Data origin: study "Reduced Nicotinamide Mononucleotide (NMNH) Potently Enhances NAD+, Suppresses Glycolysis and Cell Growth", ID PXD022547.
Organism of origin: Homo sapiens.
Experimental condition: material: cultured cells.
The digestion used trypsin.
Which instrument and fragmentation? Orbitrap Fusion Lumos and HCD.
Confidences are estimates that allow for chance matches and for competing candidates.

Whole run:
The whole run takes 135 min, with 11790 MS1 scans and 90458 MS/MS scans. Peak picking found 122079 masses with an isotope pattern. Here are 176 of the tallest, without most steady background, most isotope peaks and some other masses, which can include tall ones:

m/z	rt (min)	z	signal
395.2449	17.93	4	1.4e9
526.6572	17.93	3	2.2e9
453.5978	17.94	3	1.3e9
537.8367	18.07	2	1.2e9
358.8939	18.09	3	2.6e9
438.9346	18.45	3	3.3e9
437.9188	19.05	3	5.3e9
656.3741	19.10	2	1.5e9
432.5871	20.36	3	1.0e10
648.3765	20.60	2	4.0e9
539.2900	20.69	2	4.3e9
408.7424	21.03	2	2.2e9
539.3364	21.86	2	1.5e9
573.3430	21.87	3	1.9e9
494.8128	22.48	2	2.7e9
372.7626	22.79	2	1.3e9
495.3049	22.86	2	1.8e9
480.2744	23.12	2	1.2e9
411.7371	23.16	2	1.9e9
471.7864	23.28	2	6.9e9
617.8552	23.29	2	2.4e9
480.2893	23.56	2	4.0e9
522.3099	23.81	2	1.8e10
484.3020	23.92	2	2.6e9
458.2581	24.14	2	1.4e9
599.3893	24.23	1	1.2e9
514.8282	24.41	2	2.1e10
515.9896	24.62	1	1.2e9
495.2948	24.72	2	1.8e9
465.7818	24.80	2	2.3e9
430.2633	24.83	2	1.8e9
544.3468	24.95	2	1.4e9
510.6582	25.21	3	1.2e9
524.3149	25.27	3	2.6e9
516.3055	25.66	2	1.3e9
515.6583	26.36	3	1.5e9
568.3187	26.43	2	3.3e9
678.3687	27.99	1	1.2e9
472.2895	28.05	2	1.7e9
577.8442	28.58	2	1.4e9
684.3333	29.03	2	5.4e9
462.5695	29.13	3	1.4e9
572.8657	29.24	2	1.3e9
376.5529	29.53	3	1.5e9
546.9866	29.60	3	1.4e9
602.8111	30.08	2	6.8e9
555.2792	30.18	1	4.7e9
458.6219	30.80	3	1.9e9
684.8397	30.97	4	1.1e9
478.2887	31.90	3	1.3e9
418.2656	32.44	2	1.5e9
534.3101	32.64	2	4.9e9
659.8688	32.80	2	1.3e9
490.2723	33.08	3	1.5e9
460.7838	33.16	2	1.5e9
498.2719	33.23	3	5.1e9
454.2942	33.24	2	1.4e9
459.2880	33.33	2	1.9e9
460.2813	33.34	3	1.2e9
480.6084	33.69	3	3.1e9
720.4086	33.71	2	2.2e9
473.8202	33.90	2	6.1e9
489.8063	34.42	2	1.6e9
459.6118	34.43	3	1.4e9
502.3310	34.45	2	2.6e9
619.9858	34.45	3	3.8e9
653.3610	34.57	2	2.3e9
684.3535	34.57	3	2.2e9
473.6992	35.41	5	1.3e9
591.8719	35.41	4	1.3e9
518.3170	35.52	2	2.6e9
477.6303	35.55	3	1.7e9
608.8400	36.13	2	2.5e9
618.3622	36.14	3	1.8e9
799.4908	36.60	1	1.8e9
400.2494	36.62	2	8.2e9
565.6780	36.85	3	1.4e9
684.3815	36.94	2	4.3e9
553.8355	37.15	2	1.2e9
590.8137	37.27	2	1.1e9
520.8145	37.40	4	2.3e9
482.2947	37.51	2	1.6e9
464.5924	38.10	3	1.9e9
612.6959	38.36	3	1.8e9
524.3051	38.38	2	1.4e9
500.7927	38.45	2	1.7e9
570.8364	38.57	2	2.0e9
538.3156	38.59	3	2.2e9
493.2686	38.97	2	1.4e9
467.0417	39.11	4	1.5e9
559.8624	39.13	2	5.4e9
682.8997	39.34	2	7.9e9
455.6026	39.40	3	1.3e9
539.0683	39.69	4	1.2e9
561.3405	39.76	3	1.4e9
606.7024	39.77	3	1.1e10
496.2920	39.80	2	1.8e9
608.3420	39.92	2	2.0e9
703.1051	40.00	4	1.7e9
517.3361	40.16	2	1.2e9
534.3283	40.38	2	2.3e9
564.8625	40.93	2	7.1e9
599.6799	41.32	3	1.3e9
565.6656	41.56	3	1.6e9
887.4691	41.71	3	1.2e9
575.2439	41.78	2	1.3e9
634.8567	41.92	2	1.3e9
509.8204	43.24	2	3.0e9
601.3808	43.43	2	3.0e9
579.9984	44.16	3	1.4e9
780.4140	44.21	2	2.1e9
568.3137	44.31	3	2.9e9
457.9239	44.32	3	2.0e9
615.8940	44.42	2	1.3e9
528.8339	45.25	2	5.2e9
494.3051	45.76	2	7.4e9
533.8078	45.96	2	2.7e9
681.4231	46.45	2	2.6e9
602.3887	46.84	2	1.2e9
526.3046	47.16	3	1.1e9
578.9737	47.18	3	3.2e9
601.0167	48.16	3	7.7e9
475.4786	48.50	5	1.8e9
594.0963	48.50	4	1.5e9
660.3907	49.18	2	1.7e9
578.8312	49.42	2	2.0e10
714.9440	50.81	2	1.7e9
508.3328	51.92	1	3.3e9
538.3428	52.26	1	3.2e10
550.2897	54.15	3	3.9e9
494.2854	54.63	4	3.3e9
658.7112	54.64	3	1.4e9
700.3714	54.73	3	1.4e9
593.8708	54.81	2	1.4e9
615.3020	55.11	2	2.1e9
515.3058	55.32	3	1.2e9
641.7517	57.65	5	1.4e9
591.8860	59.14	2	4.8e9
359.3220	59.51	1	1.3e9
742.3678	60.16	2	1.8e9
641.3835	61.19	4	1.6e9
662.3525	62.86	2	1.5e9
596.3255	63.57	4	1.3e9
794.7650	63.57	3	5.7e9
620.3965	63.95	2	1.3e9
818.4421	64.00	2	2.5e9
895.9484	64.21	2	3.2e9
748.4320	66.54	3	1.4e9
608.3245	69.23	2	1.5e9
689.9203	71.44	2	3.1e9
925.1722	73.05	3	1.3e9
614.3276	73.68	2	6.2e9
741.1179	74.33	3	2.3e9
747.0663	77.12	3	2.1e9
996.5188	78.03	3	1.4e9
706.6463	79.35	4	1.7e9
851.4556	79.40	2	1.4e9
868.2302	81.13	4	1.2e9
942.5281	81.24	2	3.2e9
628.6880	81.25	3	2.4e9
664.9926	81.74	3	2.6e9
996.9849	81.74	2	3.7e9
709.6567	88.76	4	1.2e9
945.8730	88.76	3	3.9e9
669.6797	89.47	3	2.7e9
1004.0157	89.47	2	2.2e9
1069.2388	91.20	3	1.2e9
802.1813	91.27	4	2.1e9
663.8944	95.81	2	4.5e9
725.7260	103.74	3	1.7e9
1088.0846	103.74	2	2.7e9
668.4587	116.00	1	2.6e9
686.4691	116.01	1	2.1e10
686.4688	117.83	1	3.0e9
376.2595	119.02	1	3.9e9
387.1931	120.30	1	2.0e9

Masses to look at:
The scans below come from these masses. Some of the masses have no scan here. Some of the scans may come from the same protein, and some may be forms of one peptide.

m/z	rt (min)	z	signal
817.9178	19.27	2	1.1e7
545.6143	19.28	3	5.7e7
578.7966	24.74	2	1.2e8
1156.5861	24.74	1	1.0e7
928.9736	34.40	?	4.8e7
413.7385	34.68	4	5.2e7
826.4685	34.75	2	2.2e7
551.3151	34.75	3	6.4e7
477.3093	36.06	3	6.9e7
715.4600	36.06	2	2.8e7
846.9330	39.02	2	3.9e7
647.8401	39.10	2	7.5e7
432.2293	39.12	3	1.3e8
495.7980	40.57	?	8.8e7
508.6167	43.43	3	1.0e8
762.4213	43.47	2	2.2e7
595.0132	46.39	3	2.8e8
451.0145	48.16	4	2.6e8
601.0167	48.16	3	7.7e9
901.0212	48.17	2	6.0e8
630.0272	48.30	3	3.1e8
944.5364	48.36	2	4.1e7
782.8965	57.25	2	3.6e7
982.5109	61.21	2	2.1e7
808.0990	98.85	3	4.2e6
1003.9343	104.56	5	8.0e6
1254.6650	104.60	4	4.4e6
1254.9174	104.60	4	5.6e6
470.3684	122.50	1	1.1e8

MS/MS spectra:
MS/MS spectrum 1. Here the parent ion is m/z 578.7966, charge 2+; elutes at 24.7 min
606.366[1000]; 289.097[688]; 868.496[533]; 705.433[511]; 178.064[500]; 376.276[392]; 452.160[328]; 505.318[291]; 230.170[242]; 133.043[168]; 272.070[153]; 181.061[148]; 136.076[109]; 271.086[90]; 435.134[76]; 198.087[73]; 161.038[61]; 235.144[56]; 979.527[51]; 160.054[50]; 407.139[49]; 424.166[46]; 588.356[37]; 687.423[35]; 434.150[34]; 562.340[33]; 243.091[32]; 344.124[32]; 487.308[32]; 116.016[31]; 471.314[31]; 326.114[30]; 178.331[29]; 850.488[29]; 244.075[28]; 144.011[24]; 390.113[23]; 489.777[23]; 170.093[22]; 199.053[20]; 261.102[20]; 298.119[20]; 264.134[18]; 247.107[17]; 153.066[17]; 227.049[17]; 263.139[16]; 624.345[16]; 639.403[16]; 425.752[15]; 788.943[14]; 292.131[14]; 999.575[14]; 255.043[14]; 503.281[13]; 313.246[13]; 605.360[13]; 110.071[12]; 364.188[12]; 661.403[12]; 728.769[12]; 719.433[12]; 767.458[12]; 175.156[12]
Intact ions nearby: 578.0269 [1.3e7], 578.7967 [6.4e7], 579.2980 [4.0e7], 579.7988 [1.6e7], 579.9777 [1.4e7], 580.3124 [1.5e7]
Ranking:
1. C[Carbamidomethyl]QYVTEK[TMT6plex]	very high
From: Fructose-bisphosphate aldolase A (ALDOA, P04075) (or a close relative)
Peak annotations: 133.043 [a1] | 136.076 [immonium Y] | 230.170 [intact tag] | 235.144 [int. YV-CO] | 261.102 [a2] | 263.139 [int. YV] | 264.134 [int. QY-CO] | 271.086 [b2-H2O] | 272.070 [b2-NH3] | 289.097 [b2] | 292.131 [int. QY] | 364.188 [int. YVT] | 376.276 [y1] | 424.166 [a3] | 425.752 [y5-H2O++] | 434.150 [b3-H2O] | 435.134 [b3-NH3] | 452.160 [b3] | 487.308 [y2-H2O] | 489.777 [y6-H2O++] | 505.318 [y2] | 588.356 [y3-H2O] | 606.366 [y3] | 687.423 [y4-H2O] | 705.433 [y4] | 850.488 [y5-H2O] | 868.496 [y5] | 979.527 [y6-NH3]

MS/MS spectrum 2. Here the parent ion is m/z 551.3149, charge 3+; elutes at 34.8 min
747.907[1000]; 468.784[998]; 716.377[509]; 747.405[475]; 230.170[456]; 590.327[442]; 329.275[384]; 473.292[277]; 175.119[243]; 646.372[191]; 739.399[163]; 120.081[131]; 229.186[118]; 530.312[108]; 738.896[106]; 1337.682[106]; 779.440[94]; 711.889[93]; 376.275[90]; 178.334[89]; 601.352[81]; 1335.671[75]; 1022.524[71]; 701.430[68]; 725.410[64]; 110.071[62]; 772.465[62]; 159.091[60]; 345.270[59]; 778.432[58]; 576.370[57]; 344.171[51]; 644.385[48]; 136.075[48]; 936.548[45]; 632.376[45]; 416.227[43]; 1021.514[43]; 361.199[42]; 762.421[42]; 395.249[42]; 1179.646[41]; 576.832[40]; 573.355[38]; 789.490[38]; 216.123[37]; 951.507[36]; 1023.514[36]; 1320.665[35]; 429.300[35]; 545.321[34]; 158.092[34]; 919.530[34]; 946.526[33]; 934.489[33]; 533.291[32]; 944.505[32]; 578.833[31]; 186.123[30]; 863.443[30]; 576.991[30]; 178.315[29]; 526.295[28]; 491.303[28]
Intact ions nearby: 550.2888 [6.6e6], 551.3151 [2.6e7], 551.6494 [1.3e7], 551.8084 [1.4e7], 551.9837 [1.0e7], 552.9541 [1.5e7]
Ranking:
1. K[TMT6plex]DGADFAK[TMT6plex]WR	moderate
2. [TMT6plex]-KDGADFAK[TMT6plex]WR	very low
Positional isomers that this scan does not fully resolve.
From: Fructose-bisphosphate aldolase A (ALDOA, P04075) (or a close relative)
Peak annotations under the best match: 120.081 [immonium F] | 158.092 [y1-NH3] | 159.091 [immonium W] | 175.119 [y1] | 230.170 [intact tag] | 344.171 [y2-NH3] | 361.199 [y2] | 395.249 [y4++] | 429.300 [int. AK[TMT6plex]] | 468.784 [y5++] | 473.292 [b2] | 526.295 [y6++] | 530.312 [b3] | 573.355 [a4] | 576.370 [int. FAK[TMT6plex]] | 590.327 [y8++] | 601.352 [b4] | 646.372 [b8++] | 701.430 [y3-NH3] | 716.377 [b5] | 772.465 [y4-NH3] | 789.490 [y4] | 863.443 [b6] | 919.530 [y5-NH3] | 934.489 [b7] | 936.548 [y5] | 1179.646 [y8]

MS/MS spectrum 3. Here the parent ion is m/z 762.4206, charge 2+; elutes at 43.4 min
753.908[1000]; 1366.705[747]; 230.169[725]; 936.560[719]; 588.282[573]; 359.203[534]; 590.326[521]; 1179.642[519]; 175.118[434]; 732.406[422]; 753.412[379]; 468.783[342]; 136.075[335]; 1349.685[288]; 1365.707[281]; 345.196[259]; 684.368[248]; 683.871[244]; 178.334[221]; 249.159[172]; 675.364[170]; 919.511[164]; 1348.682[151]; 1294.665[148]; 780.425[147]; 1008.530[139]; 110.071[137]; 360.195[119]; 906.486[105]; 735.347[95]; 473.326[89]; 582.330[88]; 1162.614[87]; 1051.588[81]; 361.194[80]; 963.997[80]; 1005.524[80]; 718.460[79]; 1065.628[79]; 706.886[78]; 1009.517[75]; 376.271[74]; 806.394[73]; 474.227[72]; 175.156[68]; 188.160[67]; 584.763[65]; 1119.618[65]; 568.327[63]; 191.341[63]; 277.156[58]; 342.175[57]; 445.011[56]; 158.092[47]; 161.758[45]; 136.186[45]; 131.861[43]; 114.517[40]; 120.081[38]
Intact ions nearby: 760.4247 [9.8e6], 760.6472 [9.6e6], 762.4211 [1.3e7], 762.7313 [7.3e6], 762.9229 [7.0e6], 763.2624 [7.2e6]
Ranking:
1. [TMT6plex]-DGADFAK[TMT6plex]WR	very high
From: Fructose-bisphosphate aldolase A (ALDOA, P04075) (or a close relative)
Peak annotations: 120.081 [immonium F] | 158.092 [y1-NH3] | 175.118 [y1] | 230.169 [intact tag] | 345.196 [b1] | 361.194 [y2] | 468.783 [y5++] | 582.330 [b7++] | 588.282 [b4] | 590.326 [y8++] | 675.364 [b8++] | 718.460 [y3] | 735.347 [b5] | 753.412 [precursor-H2O++] | 753.908 [precursor-NH3++] | 806.394 [b6] | 936.560 [y5] | 1051.588 [y6] | 1162.614 [y8-NH3] | 1179.642 [y8]

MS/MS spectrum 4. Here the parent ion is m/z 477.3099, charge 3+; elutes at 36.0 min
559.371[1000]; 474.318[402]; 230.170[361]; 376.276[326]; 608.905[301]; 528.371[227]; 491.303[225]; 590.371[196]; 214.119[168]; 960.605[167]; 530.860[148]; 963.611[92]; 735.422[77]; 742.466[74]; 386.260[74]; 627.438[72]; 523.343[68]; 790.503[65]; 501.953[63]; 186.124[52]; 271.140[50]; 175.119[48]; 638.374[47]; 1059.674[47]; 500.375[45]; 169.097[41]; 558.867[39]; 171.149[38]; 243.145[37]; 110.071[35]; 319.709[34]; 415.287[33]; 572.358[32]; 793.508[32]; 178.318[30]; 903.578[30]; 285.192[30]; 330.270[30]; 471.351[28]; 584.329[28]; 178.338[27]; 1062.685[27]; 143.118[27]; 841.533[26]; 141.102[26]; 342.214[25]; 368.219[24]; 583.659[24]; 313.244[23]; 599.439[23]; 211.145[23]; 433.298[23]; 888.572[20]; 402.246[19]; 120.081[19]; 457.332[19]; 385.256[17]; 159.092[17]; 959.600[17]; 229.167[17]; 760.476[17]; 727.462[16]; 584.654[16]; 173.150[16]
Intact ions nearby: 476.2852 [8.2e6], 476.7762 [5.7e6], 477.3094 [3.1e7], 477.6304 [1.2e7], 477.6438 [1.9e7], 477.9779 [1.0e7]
Ranking:
1. GGVVGIK[TMT6plex]VDK[TMT6plex]	very high
From: Fructose-bisphosphate aldolase A (ALDOA, P04075)
Peak annotations: 186.124 [a3] | 214.119 [b3] | 230.170 [intact tag] | 376.276 [y1] | 457.332 [int. K[TMT6plex]V] | 471.351 [int. IK[TMT6plex]] | 474.318 [y4++] | 491.303 [y2] | 528.371 [int. GIK[TMT6plex]] | 530.860 [y5++] | 559.371 [y6++] | 572.358 [y3-H2O] | 590.371 [y3] | 608.905 [y7++] | 627.438 [int. VGIK[TMT6plex]]

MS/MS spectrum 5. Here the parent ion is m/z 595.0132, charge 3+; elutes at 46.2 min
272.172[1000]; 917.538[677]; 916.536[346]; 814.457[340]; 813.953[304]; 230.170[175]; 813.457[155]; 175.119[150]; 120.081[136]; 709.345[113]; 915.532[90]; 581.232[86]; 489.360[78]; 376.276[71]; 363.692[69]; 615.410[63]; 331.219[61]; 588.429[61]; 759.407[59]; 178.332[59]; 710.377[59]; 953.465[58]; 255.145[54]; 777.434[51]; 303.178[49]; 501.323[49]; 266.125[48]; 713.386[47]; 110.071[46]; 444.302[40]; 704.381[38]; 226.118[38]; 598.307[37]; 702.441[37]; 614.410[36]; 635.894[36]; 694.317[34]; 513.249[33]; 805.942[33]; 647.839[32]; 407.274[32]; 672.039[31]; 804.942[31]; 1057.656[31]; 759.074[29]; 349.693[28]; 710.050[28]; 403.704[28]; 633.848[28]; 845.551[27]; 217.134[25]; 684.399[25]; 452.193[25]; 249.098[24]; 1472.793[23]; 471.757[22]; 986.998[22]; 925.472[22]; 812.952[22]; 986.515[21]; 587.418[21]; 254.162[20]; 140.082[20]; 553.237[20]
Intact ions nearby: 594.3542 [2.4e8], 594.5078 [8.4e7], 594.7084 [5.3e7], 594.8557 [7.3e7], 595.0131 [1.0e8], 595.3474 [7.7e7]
Ranking:
1. [TMT6plex]-ADD[Dehydrated]GRPFPQVIK[TMT6plex]	moderate
2. [TMT6plex]-AD[Dehydrated]DGRPFPQVIK[TMT6plex]	very low
Positional isomers that this scan does not fully resolve.
From: Fructose-bisphosphate aldolase A (ALDOA, P04075)
Peak annotations under the best match: 120.081 [immonium F] | 230.170 [intact tag] | 363.692 [b5++] | 376.276 [y1] | 403.704 [b6-NH3++] | 407.274 [y5++] | 489.360 [y2] | 513.249 [b3] | 588.429 [y3] | 598.307 [b9++] | 635.894 [y9++] | 647.839 [b10++] | 684.399 [y10++] | 704.381 [b11++] | 709.345 [b5-NH3] | 953.465 [b7-NH3] | 1057.656 [y7]

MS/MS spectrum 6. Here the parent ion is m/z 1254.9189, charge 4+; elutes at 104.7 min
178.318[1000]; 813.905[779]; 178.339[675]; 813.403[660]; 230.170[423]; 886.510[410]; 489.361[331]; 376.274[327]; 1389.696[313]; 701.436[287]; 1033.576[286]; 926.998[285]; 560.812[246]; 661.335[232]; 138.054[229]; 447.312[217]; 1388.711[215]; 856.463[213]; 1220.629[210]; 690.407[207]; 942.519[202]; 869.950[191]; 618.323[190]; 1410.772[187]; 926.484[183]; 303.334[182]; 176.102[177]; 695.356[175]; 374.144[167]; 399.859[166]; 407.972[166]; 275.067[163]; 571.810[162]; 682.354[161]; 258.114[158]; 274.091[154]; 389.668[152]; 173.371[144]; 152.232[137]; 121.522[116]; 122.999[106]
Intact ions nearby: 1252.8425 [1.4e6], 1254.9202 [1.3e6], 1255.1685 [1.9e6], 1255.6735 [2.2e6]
Ranking:
1. [TMT6plex]-ILDDLSPHDQFDLISFSSEATTWK[TMT6plex]PLLVPASTENVNEAK[TMT6plex] at M+1	high
From: Inter-alpha-trypsin inhibitor heavy chain H4 (ITIH4, Q3T052, Bos taurus), a common contaminant
Peak annotations: 230.170 [intact tag] | 376.274 [y1] | 447.312 [y2] | 560.812 [b8++] | 618.323 [b9++] | 682.354 [b10++] | 813.403 [b12++] | 813.905 [b12++ iso1] | 869.950 [b13++] | 886.510 [b6] | 926.484 [b14++] | 1220.629 [y9] | 1388.711 [y11]

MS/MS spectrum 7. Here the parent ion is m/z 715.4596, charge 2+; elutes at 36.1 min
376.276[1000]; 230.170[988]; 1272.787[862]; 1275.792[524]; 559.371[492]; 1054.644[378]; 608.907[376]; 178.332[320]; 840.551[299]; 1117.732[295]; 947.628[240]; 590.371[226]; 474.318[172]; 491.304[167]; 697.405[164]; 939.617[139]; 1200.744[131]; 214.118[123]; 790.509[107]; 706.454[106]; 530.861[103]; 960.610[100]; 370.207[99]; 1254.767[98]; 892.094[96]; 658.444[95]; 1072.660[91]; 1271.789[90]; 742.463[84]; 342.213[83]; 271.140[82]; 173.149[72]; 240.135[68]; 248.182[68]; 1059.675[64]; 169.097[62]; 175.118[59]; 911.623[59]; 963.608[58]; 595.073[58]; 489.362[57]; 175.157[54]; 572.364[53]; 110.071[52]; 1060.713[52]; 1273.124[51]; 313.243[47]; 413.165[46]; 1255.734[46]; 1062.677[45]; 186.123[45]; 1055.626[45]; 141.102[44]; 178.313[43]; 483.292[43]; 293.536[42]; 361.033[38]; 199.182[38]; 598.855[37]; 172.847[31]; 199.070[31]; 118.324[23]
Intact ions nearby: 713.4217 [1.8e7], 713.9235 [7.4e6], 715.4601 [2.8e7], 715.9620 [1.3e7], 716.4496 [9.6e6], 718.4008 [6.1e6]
Same neutral mass as scan 4, in a different charge state and at about the same time. Recurring here: scan 4's b3, y1, y2, y3, y5++, y6++ and y7++.
Ranking:
1. GGVVGIK[TMT6plex]VDK[TMT6plex]	very high
From: Fructose-bisphosphate aldolase A (ALDOA, P04075)
Peak annotations: 186.123 [a3] | 214.118 [b3] | 230.170 [intact tag] | 342.213 [a5] | 370.207 [b5] | 376.276 [y1] | 483.292 [b6] | 491.304 [y2] | 530.861 [y5++] | 559.371 [y6++] | 572.364 [y3-H2O] | 590.371 [y3] | 608.907 [y7++] | 658.444 [y8++] | 706.454 [precursor-H2O++] | 840.551 [b7] | 911.623 [a8] | 939.617 [b8] | 947.628 [y4] | 1054.644 [b9] | 1060.713 [y5] | 1117.732 [y6]

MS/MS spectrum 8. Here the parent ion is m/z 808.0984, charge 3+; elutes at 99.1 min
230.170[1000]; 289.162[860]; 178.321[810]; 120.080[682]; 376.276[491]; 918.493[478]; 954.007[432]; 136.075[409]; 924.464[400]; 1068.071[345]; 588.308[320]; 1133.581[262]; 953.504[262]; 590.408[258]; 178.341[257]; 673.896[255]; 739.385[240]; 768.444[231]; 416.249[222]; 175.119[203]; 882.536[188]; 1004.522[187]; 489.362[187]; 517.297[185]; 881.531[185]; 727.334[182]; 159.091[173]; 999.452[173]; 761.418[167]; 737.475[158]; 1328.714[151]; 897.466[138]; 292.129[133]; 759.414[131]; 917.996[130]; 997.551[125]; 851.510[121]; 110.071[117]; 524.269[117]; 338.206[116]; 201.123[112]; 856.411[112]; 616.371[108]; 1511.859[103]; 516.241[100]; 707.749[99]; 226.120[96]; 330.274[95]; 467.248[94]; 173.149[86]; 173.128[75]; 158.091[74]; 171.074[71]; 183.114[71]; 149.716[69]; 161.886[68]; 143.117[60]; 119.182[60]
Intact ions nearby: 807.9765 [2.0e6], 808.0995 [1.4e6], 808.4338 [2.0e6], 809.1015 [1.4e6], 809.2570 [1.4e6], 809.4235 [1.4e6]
Ranking:
1. [TMT6plex]-WTPFIK[TMT6plex]DIMEDAIDNR	very high
From: Syntaxin-binding protein 3 (STXBP3, O00186)
Peak annotations: 120.080 [immonium F] | 158.091 [y1-NH3] | 159.091 [immonium W] | 175.119 [y1] | 230.170 [intact tag] | 289.162 [y2] | 416.249 [b1] | 517.297 [b2] | 588.308 [y5] | 673.896 [b7++] | 761.418 [b4] | 917.996 [b11++] | 953.504 [b12++] | 954.007 [b12++ iso1]

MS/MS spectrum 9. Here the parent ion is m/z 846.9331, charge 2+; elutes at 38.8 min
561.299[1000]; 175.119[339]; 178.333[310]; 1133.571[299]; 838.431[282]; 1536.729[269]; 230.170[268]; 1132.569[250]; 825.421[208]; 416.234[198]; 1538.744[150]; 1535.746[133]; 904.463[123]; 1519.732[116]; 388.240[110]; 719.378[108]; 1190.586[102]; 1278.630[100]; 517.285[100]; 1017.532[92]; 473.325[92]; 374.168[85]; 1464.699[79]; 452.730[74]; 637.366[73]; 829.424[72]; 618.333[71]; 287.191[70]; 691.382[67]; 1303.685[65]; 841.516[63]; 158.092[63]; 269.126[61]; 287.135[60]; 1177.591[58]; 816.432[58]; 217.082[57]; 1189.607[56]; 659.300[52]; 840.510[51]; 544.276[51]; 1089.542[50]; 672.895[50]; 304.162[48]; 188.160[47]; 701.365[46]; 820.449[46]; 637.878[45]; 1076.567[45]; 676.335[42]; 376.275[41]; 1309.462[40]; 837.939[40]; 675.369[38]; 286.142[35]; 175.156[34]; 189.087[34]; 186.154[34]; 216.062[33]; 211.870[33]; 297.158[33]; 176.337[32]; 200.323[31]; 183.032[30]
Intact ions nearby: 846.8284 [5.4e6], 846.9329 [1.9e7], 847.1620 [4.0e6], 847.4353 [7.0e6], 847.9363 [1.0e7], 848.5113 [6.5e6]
Ranking:
1. [TMT6plex]-GETTTQGLDGLSER	very high
From: Fructose-bisphosphate aldolase A (ALDOA, P04075) (or a close relative)
Peak annotations: 158.092 [y1-NH3] | 175.119 [y1] | 189.087 [int. SE-CO] | 217.082 [int. SE] | 230.170 [intact tag] | 286.142 [int. GLD] | 287.135 [y2-NH3] | 287.191 [b1] | 304.162 [y2] | 374.168 [y3-NH3] | 388.240 [a2] | 416.234 [b2] | 517.285 [b3] | 544.276 [y5-NH3] | 561.299 [y5] | 618.333 [b4] | 659.300 [y6-NH3] | 676.335 [y6] | 691.382 [a5] | 701.365 [b5-H2O] | 719.378 [b5] | 829.424 [b6-H2O] | 837.939 [precursor-H2O++] | 838.431 [precursor-NH3++] | 904.463 [b7] | 1017.532 [b8] | 1132.569 [b9] | 1133.571 [b9 iso1] | 1189.607 [b10]

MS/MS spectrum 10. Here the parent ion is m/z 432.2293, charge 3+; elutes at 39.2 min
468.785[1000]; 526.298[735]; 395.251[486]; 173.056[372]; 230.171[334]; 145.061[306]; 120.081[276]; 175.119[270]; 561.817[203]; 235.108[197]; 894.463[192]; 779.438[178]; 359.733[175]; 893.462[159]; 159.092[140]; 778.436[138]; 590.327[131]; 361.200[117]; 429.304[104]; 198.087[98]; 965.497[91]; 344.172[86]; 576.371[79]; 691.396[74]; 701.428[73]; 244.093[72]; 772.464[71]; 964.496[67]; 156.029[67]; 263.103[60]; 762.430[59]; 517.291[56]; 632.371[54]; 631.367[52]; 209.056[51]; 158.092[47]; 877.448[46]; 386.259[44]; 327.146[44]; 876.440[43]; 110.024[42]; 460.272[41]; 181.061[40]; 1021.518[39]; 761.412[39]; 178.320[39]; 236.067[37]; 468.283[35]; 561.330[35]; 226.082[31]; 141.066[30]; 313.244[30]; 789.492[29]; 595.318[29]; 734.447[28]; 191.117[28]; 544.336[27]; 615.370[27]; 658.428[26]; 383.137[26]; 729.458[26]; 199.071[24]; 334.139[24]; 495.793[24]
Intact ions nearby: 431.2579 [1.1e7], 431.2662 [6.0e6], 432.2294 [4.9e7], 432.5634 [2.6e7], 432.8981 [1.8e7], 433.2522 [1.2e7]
Against scan 3, the neutral mass is about 229.16 Da lighter. Recurring here: scan 3's y1, y2, y5++ and y8++.
Ranking:
1. DGADFAK[TMT6plex]WR	very high
From: Fructose-bisphosphate aldolase A (ALDOA, P04075) (or a close relative)
Peak annotations: 120.081 [immonium F] | 145.061 [a2] | 158.092 [y1-NH3] | 159.092 [immonium W] | 173.056 [b2] | 175.119 [y1] | 226.082 [b3-H2O] | 230.171 [intact tag] | 235.108 [int. DF-CO] | 244.093 [b3] | 263.103 [int. DF] | 334.139 [int. ADF] | 344.172 [y2-NH3] | 359.733 [y3++] | 361.200 [y2] | 395.251 [y4++] | 429.304 [int. AK[TMT6plex]] | 460.272 [y5-NH3++] | 468.785 [y5++] | 517.291 [y6-H2O++] | 526.298 [y6++] | 561.817 [y7++] | 576.371 [int. FAK[TMT6plex]] | 590.327 [y8++] | 691.396 [int. DFAK[TMT6plex]] | 701.428 [y3-NH3] | 772.464 [y4-NH3] | 789.492 [y4]

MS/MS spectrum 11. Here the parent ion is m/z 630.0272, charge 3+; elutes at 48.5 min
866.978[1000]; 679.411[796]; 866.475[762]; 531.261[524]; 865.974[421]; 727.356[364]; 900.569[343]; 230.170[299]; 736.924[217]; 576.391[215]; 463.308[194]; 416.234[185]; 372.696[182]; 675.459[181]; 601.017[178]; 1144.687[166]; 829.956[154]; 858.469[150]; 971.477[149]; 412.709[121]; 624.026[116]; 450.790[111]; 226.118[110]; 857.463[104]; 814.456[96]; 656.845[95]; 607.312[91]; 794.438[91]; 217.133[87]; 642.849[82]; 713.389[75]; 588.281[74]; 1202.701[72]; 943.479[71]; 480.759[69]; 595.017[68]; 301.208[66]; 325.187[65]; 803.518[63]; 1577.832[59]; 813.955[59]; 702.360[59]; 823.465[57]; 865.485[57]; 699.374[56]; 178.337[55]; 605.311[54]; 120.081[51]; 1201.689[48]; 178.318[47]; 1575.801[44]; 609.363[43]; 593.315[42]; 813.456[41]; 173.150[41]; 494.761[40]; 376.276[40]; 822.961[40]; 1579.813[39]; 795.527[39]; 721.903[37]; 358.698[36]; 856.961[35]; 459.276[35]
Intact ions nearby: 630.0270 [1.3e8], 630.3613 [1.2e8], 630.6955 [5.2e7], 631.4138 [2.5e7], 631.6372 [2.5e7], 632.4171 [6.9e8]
Ranking:
1. [TMT6plex]-ADDGRPFPQVIK[TMT6plex]S	very high
From: Fructose-bisphosphate aldolase A (ALDOA, P04075)
Peak annotations: 120.081 [immonium F] | 226.118 [int. PQ] | 230.170 [intact tag] | 301.208 [b1] | 325.187 [int. PQV] | 372.696 [b5++] | 412.709 [b6-NH3++] | 416.234 [b2] | 450.790 [y6++] | 463.308 [y2] | 494.761 [b7++] | 531.261 [b3] | 576.391 [y3] | 588.281 [b4] | 607.312 [b9++] | 624.026 [precursor-H2O+++] | 656.845 [b10++] | 675.459 [y4] | 679.411 [y10++] | 713.389 [b11++] | 727.356 [b5-NH3] | 736.924 [y11++] | 794.438 [y12++] | 795.527 [int. PQVIK[TMT6plex]] | 803.518 [y5] | 900.569 [y6] | 971.477 [b7-NH3] | 1144.687 [y8]

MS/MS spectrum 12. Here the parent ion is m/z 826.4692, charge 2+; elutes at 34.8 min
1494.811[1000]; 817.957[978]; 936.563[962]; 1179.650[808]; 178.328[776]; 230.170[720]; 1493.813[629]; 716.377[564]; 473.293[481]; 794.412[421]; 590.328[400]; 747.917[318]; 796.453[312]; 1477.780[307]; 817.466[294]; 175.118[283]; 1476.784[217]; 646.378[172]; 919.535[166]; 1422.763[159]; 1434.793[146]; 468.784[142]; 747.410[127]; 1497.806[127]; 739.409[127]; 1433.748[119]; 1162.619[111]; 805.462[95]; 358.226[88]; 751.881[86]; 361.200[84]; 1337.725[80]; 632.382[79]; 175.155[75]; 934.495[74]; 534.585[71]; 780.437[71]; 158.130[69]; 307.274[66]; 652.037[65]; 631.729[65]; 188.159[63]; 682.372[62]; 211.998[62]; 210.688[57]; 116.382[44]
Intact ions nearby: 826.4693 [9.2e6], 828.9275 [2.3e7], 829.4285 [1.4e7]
Against scan 3, this peptide measures about 128.10 Da heavier. Recurring here: that scan's y1, y2, y5, y5++, y8 and y8++. Moved by the same mass, divided by the ion's charge: scan 3's b1 to 473.293 (b2 here), b4 to 716.377 (b5 here), b6 to 934.495 (b7 here), b7++ to 646.378 (b8++ here), b8++ to 739.409 (b9++ here).
Ranking:
1. [TMT6plex]-KDGADFAK[TMT6plex]WR	low
2. K[TMT6plex]DGADFAK[TMT6plex]WR	very low
Positional isomers that this scan does not fully resolve.
From: Fructose-bisphosphate aldolase A (ALDOA, P04075) (or a close relative), if the peptide is right
Peak annotations under the best match: 175.118 [y1] | 230.170 [intact tag] | 361.200 [y2] | 468.784 [y5++] | 473.293 [b2] | 590.328 [y8++] | 646.378 [b8++] | 716.377 [b5] | 739.409 [b9++] | 817.466 [precursor-H2O++] | 817.957 [precursor-NH3++] | 919.535 [y5-NH3] | 934.495 [b7] | 936.563 [y5] | 1162.619 [y8-NH3] | 1179.650 [y8]

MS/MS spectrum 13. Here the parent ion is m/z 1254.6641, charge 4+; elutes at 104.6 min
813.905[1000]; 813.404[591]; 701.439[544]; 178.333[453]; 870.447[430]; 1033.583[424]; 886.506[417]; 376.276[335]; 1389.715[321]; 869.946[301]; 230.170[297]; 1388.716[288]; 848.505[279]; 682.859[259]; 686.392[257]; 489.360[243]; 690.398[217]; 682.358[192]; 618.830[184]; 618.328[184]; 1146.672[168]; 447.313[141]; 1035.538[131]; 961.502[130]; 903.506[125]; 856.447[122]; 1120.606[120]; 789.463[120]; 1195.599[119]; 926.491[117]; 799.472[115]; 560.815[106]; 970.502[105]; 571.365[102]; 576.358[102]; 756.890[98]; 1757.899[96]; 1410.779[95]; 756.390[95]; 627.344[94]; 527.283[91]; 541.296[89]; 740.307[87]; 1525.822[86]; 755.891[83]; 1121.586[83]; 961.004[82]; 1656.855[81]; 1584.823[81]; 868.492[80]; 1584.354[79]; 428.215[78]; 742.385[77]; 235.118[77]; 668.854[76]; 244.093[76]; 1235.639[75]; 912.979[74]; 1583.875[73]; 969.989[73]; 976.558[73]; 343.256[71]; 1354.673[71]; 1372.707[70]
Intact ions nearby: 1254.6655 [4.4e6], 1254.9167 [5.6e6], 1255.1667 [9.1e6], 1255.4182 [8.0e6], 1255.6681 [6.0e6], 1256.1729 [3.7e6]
Ranking:
1. [TMT6plex]-ILDDLSPHDQFDLISFSSEATTWK[TMT6plex]PLLVPASTENVNEAK[TMT6plex]	very high
From: Inter-alpha-trypsin inhibitor heavy chain H4 (ITIH4, Q3T052, Bos taurus), a common contaminant
Peak annotations: 230.170 [intact tag] | 235.118 [int. PH] | 244.093 [int. DQ] | 343.256 [b1] | 376.276 [y1] | 447.313 [y2] | 560.815 [b8++] | 571.365 [b3] | 576.358 [y3] | 618.328 [b9++] | 618.830 [b9++ iso1] | 682.358 [b10++] | 682.859 [b10++ iso1] | 686.392 [b4] | 690.398 [y4] | 755.891 [b11++] | 756.390 [b11++ iso1] | 756.890 [b11++ iso2] | 789.463 [y5] | 799.472 [b5] | 813.404 [b12++] | 813.905 [b12++ iso1] | 868.492 [b6-H2O] | 869.946 [b13++] | 870.447 [b13++ iso1] | 886.506 [b6] | 903.506 [y6] | 926.491 [b14++] | 961.004 [b15-H2O++] | 961.502 [b15-NH3++] | 969.989 [b15++] | 1120.606 [b8] | 1121.586 [b18-H2O++] | 1235.639 [b9] | 1388.716 [y11] | 1389.715 [y11 iso1] | 1583.875 [y13-NH3]

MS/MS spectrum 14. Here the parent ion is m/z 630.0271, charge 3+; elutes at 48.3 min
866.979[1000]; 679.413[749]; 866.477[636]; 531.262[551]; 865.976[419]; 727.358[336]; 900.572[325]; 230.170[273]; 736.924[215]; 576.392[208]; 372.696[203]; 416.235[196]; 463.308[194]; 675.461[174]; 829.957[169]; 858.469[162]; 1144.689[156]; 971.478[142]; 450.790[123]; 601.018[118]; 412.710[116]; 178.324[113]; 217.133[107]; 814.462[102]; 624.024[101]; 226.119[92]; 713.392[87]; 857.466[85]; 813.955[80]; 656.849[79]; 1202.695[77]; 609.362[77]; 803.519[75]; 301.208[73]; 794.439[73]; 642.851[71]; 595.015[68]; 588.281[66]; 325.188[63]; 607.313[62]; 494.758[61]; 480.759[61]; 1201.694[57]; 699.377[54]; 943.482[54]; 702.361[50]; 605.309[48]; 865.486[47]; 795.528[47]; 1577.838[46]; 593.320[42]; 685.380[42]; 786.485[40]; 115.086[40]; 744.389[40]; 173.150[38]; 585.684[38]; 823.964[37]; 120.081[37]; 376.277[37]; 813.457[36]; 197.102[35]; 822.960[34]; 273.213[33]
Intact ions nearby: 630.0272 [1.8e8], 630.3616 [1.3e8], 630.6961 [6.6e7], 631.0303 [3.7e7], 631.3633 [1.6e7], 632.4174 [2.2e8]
The same precursor as scan 11 and at about the same time. The peaks in common include that scan's y4, y5, y6, y6++, y8, y10++, y11++ and y12++.
Ranking:
1. [TMT6plex]-ADDGRPFPQVIK[TMT6plex]S	very high
From: Fructose-bisphosphate aldolase A (ALDOA, P04075)
Peak annotations: 120.081 [immonium F] | 226.119 [int. PQ] | 230.170 [intact tag] | 273.213 [a1] | 301.208 [b1] | 325.188 [int. PQV] | 372.696 [b5++] | 412.710 [b6-NH3++] | 416.235 [b2] | 450.790 [y6++] | 463.308 [y2] | 494.758 [b7++] | 531.262 [b3] | 576.392 [y3] | 588.281 [b4] | 607.313 [b9++] | 624.024 [precursor-H2O+++] | 656.849 [b10++] | 675.461 [y4] | 679.413 [y10++] | 713.392 [b11++] | 727.358 [b5-NH3] | 736.924 [y11++] | 744.389 [b5] | 794.439 [y12++] | 795.528 [int. PQVIK[TMT6plex]] | 803.519 [y5] | 900.572 [y6] | 971.478 [b7-NH3] | 1144.689 [y8]

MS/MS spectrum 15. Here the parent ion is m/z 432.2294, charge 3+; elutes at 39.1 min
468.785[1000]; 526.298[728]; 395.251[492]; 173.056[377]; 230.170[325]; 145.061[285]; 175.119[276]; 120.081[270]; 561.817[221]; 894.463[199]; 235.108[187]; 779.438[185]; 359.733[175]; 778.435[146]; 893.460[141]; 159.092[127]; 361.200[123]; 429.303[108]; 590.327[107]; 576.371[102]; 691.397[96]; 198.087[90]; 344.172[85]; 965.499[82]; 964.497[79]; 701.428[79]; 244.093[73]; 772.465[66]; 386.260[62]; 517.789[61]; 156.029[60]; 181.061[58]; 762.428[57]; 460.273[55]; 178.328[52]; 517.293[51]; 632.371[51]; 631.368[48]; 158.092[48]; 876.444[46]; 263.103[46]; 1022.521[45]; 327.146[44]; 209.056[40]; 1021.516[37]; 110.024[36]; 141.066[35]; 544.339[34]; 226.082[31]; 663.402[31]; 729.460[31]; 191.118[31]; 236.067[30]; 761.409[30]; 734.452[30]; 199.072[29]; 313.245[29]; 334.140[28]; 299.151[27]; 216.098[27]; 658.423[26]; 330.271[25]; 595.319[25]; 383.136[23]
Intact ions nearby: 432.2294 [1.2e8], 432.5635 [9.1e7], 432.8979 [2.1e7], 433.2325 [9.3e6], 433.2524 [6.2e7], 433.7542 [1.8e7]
The same precursor as scan 10 and at about the same time. Shared peaks include scan 10's y1, y2, y3++, y4++, y5++, y6++, y7++ and y8++.
Ranking:
1. DGADFAK[TMT6plex]WR	very high
From: Fructose-bisphosphate aldolase A (ALDOA, P04075) (or a close relative)
Peak annotations: 120.081 [immonium F] | 145.061 [a2] | 158.092 [y1-NH3] | 159.092 [immonium W] | 173.056 [b2] | 175.119 [y1] | 216.098 [a3] | 226.082 [b3-H2O] | 230.170 [intact tag] | 235.108 [int. DF-CO] | 244.093 [b3] | 263.103 [int. DF] | 334.140 [int. ADF] | 344.172 [y2-NH3] | 359.733 [y3++] | 361.200 [y2] | 395.251 [y4++] | 429.303 [int. AK[TMT6plex]] | 460.273 [y5-NH3++] | 468.785 [y5++] | 517.293 [y6-H2O++] | 517.789 [y6-NH3++] | 526.298 [y6++] | 561.817 [y7++] | 576.371 [int. FAK[TMT6plex]] | 590.327 [y8++] | 691.397 [int. DFAK[TMT6plex]] | 701.428 [y3-NH3] | 772.465 [y4-NH3]

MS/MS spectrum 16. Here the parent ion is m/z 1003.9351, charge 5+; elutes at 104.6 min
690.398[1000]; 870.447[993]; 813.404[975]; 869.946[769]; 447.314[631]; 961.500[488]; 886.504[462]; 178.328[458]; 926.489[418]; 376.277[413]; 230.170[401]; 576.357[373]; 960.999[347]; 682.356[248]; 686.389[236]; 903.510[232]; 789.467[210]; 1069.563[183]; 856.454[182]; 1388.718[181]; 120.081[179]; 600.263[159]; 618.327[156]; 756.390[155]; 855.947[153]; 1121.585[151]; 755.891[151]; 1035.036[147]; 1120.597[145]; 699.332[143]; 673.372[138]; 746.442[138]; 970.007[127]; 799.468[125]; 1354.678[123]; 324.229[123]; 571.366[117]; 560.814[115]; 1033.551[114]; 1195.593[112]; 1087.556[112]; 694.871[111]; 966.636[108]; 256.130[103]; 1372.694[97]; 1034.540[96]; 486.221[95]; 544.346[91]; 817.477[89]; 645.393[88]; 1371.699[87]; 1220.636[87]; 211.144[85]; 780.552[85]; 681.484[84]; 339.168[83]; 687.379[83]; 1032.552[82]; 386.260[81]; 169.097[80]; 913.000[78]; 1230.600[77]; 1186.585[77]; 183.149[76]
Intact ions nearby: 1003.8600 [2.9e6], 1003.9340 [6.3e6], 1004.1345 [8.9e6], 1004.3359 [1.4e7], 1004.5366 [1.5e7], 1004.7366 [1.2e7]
Same neutral mass as scan 13, at another charge and at about the same time. Shared peaks include scan 13's b15++, y1, y2, y3, y4, y5, y6 and y11.
Ranking:
1. [TMT6plex]-ILDDLSPHDQFDLISFSSEATTWK[TMT6plex]PLLVPASTENVNEAK[TMT6plex]	very high
From: Inter-alpha-trypsin inhibitor heavy chain H4 (ITIH4, Q3T052, Bos taurus), a common contaminant
Peak annotations: 120.081 [immonium F] | 169.097 [int. PA] | 183.149 [int. PL-CO] | 211.144 [int. PL] | 230.170 [intact tag] | 256.130 [int. PAS] | 324.229 [int. PLL] | 376.277 [y1] | 447.314 [y2] | 486.221 [int. PASTE] | 544.346 [int. WK[TMT6plex]] | 560.814 [b8++] | 571.366 [b3] | 576.357 [y3] | 600.263 [int. PASTEN] | 618.327 [b9++] | 645.393 [int. TWK[TMT6plex]] | 673.372 [y4-NH3] | 681.484 [int. K[TMT6plex]PLL] | 682.356 [b10++] | 686.389 [b4] | 690.398 [y4] | 694.871 [y11++] | 746.442 [int. TTWK[TMT6plex]] | 755.891 [b11++] | 756.390 [b11++ iso1] | 789.467 [y5] | 813.404 [b12++] | 869.946 [b13++] | 870.447 [b13++ iso1] | 886.504 [b6] | 903.510 [y6] | 926.489 [b14++] | 960.999 [b15-H2O++] | 961.500 [b15-NH3++] | 970.007 [b15++] | 1032.552 [y7] | 1034.540 [b16-H2O++] | 1035.036 [b16-H2O++ iso1] | 1186.585 [b19-NH3++] | 1220.636 [y9] | 1230.600 [b20++] | 1388.718 [y11]

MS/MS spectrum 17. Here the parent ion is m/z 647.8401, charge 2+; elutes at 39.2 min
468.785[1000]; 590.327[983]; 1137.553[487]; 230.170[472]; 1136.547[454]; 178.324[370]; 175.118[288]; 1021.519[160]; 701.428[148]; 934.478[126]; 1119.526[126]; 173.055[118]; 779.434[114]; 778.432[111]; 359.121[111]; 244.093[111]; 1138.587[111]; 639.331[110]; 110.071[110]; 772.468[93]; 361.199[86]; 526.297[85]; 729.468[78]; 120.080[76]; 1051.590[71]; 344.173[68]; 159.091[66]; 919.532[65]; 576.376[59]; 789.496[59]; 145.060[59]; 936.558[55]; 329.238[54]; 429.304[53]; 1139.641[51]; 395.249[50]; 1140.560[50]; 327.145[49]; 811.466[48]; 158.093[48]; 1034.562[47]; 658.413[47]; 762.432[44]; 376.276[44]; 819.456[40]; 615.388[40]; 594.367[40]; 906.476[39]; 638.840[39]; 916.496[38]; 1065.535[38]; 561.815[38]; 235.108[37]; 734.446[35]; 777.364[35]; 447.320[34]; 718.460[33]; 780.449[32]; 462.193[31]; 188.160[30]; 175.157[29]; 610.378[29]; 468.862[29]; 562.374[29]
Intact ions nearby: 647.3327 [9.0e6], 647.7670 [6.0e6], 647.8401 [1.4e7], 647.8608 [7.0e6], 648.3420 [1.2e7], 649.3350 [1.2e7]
The same neutral mass as scan 10, in a different charge state and at about the same time. Recurring here: that scan's y1, y2, y4, y4++, y5++, y6++, y7++ and y8++.
Ranking:
1. DGADFAK[TMT6plex]WR	very high
From: Fructose-bisphosphate aldolase A (ALDOA, P04075) (or a close relative)
Peak annotations: 120.080 [immonium F] | 145.060 [a2] | 158.093 [y1-NH3] | 159.091 [immonium W] | 173.055 [b2] | 175.118 [y1] | 230.170 [intact tag] | 244.093 [b3] | 344.173 [y2-NH3] | 359.121 [b4] | 361.199 [y2] | 395.249 [y4++] | 429.304 [int. AK[TMT6plex]] | 468.785 [y5++] | 526.297 [y6++] | 561.815 [y7++] | 590.327 [y8++] | 638.840 [precursor-H2O++] | 639.331 [precursor-NH3++] | 701.428 [y3-NH3] | 718.460 [y3] | 772.468 [y4-NH3] | 789.496 [y4] | 919.532 [y5-NH3] | 934.478 [b7] | 936.558 [y5] | 1034.562 [y6-NH3] | 1051.590 [y6]

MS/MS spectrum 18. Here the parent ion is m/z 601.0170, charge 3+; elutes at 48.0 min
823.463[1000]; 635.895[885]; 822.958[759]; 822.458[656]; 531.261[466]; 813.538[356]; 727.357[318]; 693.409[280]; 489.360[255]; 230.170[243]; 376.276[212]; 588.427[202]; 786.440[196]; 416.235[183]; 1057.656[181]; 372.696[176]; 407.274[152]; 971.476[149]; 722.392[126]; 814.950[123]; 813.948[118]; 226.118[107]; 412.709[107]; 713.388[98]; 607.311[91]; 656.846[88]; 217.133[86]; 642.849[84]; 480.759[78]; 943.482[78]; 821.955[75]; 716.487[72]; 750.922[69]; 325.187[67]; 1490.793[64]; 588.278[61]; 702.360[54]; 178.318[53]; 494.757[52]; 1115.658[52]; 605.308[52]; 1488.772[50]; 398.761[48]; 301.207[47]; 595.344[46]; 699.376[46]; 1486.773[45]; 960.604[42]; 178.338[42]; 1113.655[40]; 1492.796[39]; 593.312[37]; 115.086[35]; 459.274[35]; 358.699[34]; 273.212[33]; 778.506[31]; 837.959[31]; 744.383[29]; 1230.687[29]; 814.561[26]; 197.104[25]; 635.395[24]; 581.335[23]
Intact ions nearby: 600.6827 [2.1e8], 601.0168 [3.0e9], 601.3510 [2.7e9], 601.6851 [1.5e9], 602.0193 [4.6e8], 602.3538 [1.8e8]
Against scan 14, the neutral mass is about 87.03 Da lighter. The peaks in common include scan 14's b3, b4, b5, b5++, b7++, b9++, b10++ and b11++. Shifted by that mass: that scan's y2 to 376.276 (y1 here), y3 to 489.360 (y2 here), y4 to 588.427 (y3 here), y5 to 716.487 (y4 here), y6 to 813.538 (y5 here).
Ranking:
1. [TMT6plex]-ADDGRPFPQVIK[TMT6plex]	very high
From: Fructose-bisphosphate aldolase A (ALDOA, P04075)
Peak annotations: 226.118 [int. PQ] | 230.170 [intact tag] | 273.212 [a1] | 301.207 [b1] | 325.187 [int. PQV] | 372.696 [b5++] | 376.276 [y1] | 398.761 [y5-NH3++] | 407.274 [y5++] | 412.709 [b6-NH3++] | 416.235 [b2] | 489.360 [y2] | 494.757 [b7++] | 531.261 [b3] | 588.278 [b4] | 588.427 [y3] | 595.344 [precursor-NH3+++] | 607.311 [b9++] | 635.895 [y9++] | 656.846 [b10++] | 693.409 [y10++] | 713.388 [b11++] | 716.487 [y4] | 727.357 [b5-NH3] | 744.383 [b5] | 750.922 [y11++] | 813.538 [y5] | 960.604 [y6] | 971.476 [b7-NH3] | 1057.656 [y7]

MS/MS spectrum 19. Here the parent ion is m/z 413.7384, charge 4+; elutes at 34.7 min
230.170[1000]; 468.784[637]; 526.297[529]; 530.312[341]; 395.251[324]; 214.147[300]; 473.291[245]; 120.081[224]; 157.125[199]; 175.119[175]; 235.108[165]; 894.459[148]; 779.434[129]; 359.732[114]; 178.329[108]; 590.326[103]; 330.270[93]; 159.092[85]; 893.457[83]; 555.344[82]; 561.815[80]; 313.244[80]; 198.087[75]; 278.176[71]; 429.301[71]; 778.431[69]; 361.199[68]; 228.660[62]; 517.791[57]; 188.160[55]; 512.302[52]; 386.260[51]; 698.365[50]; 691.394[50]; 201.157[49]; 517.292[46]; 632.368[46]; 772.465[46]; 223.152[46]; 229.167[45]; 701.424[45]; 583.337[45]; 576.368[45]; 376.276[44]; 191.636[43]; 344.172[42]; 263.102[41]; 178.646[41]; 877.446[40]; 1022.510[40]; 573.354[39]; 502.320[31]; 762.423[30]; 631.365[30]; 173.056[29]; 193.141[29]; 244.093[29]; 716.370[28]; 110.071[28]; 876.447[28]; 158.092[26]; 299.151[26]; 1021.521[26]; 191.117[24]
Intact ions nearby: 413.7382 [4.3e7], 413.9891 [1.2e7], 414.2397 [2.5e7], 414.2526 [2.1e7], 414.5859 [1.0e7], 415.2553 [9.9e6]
Relative to scan 3, this peptide measures about 128.10 Da heavier. Shared peaks include scan 3's y1, y2, y5++ and y8++. Moved by the same mass: that scan's b1 to 473.291 (b2 here), b4 to 716.370 (b5 here).
Ranking:
1. K[TMT6plex]DGADFAK[TMT6plex]WR	high
From: Fructose-bisphosphate aldolase A (ALDOA, P04075) (or a close relative)
Peak annotations: 120.081 [immonium F] | 158.092 [y1-NH3] | 159.092 [immonium W] | 173.056 [int. DG] | 175.119 [y1] | 230.170 [intact tag] | 235.108 [int. DF-CO] | 244.093 [int. DGA] | 263.102 [int. DF] | 330.270 [a1] | 344.172 [y2-NH3] | 359.732 [y3++] | 361.199 [y2] | 395.251 [y4++] | 429.301 [int. AK[TMT6plex]] | 468.784 [y5++] | 473.291 [b2] | 502.320 [a3] | 512.302 [b3-H2O] | 517.292 [y6-H2O++] | 517.791 [y6-H2O++ iso1] | 526.297 [y6++] | 530.312 [b3] | 561.815 [y7++] | 576.368 [int. FAK[TMT6plex]] | 583.337 [b4-H2O] | 590.326 [y8++] | 691.394 [int. DFAK[TMT6plex]] | 698.365 [b5-H2O] | 701.424 [y3-NH3] | 716.370 [b5] | 772.465 [y4-NH3]

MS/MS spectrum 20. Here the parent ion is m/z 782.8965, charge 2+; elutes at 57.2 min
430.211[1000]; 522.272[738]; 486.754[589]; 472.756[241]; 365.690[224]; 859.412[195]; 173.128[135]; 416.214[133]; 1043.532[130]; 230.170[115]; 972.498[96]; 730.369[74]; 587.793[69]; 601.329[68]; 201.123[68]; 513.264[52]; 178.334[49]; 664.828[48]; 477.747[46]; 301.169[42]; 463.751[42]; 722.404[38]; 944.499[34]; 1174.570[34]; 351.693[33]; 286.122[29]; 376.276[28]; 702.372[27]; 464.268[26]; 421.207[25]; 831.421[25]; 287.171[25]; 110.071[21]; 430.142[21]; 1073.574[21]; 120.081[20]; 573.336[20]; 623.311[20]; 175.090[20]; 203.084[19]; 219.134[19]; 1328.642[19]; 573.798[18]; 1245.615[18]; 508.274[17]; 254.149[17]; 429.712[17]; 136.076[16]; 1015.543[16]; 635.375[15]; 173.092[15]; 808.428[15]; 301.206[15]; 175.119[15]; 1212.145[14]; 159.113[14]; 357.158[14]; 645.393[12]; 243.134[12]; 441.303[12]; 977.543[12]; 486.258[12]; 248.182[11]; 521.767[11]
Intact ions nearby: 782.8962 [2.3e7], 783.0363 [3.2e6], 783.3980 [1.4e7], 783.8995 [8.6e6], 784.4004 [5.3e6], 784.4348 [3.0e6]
Ranking:
1. [TMT6plex]-FSHEEIAMATVT	very high
From: Fructose-bisphosphate aldolase A (ALDOA, P04075)
Peak annotations: 110.071 [immonium H] | 120.081 [immonium F] | 173.092 [int. AT] | 175.090 [int. AM-CO] | 201.123 [y2-H2O] | 203.084 [int. AM] | 219.134 [y2] | 230.170 [intact tag] | 243.134 [int. EI] | 464.268 [b2] | 477.747 [b6-H2O++] | 486.754 [b6++] | 513.264 [b7-H2O++] | 522.272 [b7++] | 573.336 [a3] | 587.793 [b8++] | 601.329 [b3] | 623.311 [b9++] | 664.828 [b10-H2O++] | 702.372 [a4] | 730.369 [b4] | 831.421 [a5] | 859.412 [b5] | 944.499 [a6] | 972.498 [b6] | 1015.543 [a7] | 1043.532 [b7] | 1174.570 [b8] | 1245.615 [b9] | 1328.642 [b10-H2O]

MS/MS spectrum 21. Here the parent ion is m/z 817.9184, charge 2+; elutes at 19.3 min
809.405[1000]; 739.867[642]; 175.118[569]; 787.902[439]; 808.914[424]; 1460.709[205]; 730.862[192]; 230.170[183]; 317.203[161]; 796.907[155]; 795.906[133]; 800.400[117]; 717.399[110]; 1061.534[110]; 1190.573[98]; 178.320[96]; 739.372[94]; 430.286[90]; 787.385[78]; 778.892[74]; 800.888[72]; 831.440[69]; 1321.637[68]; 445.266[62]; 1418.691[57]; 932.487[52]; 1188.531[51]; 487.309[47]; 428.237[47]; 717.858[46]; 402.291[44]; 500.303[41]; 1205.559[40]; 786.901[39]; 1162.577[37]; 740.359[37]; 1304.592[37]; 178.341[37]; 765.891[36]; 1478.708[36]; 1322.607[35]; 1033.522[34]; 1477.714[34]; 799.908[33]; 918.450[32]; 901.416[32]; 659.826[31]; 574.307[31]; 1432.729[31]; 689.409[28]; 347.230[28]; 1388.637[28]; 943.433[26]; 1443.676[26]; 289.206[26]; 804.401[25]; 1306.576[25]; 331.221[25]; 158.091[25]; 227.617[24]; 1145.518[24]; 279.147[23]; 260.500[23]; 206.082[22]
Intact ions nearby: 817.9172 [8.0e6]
Ranking:
1. [TMT6plex]-SIGTENTEENRR	very high
From: Fructose-bisphosphate aldolase A (ALDOA, P04075)
Peak annotations: 158.091 [y1-NH3] | 175.118 [y1] | 230.170 [intact tag] | 289.206 [a1] | 317.203 [b1] | 331.221 [y2] | 402.291 [a2] | 428.237 [y3-NH3] | 430.286 [b2] | 445.266 [y3] | 487.309 [b3] | 574.307 [y4] | 659.826 [y11++] | 689.409 [a5] | 717.399 [b5] | 730.862 [b11++] | 804.401 [y6] | 808.914 [precursor-H2O++] | 809.405 [precursor-NH3++] | 831.440 [b6] | 901.416 [y7-NH3] | 918.450 [y7] | 932.487 [b7] | 1061.534 [b8] | 1162.577 [a9] | 1188.531 [y10-NH3] | 1190.573 [b9] | 1205.559 [y10] | 1432.729 [a11] | 1443.676 [b11-NH3] | 1460.709 [b11]

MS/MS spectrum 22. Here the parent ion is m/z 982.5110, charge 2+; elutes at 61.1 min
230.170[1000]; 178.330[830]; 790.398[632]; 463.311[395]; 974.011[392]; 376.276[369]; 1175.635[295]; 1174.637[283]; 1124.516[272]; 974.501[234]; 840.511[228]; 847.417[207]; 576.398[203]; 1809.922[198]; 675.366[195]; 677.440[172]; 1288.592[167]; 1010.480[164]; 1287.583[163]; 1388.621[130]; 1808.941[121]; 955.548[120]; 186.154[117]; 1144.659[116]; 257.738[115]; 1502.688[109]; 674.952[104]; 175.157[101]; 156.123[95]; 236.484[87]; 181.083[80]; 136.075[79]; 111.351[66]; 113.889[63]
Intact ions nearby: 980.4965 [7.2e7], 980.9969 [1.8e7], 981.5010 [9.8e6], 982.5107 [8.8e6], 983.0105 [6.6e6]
Ranking:
1. [TMT6plex]-MAHAMENSWTISK[TMT6plex]	moderate
From: Indoleamine 2,3-dioxygenase 1 (IDO1, P14902), if the peptide is right
Peak annotations: 230.170 [intact tag] | 376.276 [y1] | 463.311 [y2] | 576.398 [y3] | 677.440 [y4] | 974.011 [precursor-NH3++] | 1175.635 [y8-H2O] | 1287.583 [b9] | 1288.592 [b9 iso1] | 1388.621 [b10]

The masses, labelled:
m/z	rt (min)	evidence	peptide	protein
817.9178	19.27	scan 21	[TMT6plex]-SIGTENTEENRR	ALDOA
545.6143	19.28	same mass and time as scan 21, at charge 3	[TMT6plex]-SIGTENTEENRR	ALDOA
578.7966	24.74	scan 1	C[Carbamidomethyl]QYVTEK[TMT6plex]	ALDOA (or a close relative)
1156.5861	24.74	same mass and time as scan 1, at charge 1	C[Carbamidomethyl]QYVTEK[TMT6plex]	ALDOA (or a close relative)
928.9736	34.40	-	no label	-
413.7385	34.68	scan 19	K[TMT6plex]DGADFAK[TMT6plex]WR	ALDOA (or a close relative)
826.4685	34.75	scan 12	[TMT6plex]-KDGADFAK[TMT6plex]WR (uncertain)	ALDOA (or a close relative), if the peptide is right
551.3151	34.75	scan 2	K[TMT6plex]DGADFAK[TMT6plex]WR (site uncertain)	ALDOA (or a close relative)
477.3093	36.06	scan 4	GGVVGIK[TMT6plex]VDK[TMT6plex]	ALDOA
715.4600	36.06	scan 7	GGVVGIK[TMT6plex]VDK[TMT6plex]	ALDOA
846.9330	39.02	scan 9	[TMT6plex]-GETTTQGLDGLSER	ALDOA (or a close relative)
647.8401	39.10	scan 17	DGADFAK[TMT6plex]WR	ALDOA (or a close relative)
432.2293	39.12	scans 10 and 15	DGADFAK[TMT6plex]WR	ALDOA (or a close relative)
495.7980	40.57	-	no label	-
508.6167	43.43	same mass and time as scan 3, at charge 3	[TMT6plex]-DGADFAK[TMT6plex]WR	ALDOA (or a close relative)
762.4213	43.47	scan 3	[TMT6plex]-DGADFAK[TMT6plex]WR	ALDOA (or a close relative)
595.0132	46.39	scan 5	[TMT6plex]-ADD[Dehydrated]GRPFPQVIK[TMT6plex] (site uncertain)	ALDOA
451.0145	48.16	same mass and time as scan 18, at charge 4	[TMT6plex]-ADDGRPFPQVIK[TMT6plex]	ALDOA
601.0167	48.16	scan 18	[TMT6plex]-ADDGRPFPQVIK[TMT6plex]	ALDOA
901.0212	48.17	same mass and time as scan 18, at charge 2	[TMT6plex]-ADDGRPFPQVIK[TMT6plex]	ALDOA
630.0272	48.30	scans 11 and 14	[TMT6plex]-ADDGRPFPQVIK[TMT6plex]S	ALDOA
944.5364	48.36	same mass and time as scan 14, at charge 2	[TMT6plex]-ADDGRPFPQVIK[TMT6plex]S	ALDOA
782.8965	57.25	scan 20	[TMT6plex]-FSHEEIAMATVT	ALDOA
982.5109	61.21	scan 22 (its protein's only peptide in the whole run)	[TMT6plex]-MAHAMENSWTISK[TMT6plex] (uncertain)	IDO1, if the peptide is right (rests on one peptide)
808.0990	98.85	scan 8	[TMT6plex]-WTPFIK[TMT6plex]DIMEDAIDNR	STXBP3
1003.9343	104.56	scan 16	[TMT6plex]-ILDDLSPHDQFDLISFSSEATTWK[TMT6plex]PLLVPASTENVNEAK[TMT6plex]	ITIH4 of Bos taurus, a contaminant
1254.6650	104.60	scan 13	[TMT6plex]-ILDDLSPHDQFDLISFSSEATTWK[TMT6plex]PLLVPASTENVNEAK[TMT6plex]	ITIH4 of Bos taurus, a contaminant
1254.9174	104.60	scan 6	[TMT6plex]-ILDDLSPHDQFDLISFSSEATTWK[TMT6plex]PLLVPASTENVNEAK[TMT6plex] at M+1	ITIH4 of Bos taurus, a contaminant
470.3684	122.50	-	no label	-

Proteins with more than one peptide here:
- Scans 1, 2, 3, 4, 5, 7, 9, 10, 11, 14, 15, 17, 18, 19, 20 and 21: 9 peptides of Fructose-bisphosphate aldolase A (ALDOA, P04075). These scans cover residues 46-57, 88-100, 102-111, 121-134, 140-149, 202-208 and 244-255 of its 364 residues. 4 of the peptides could also come from a close relative. Scan 12 may belong here too.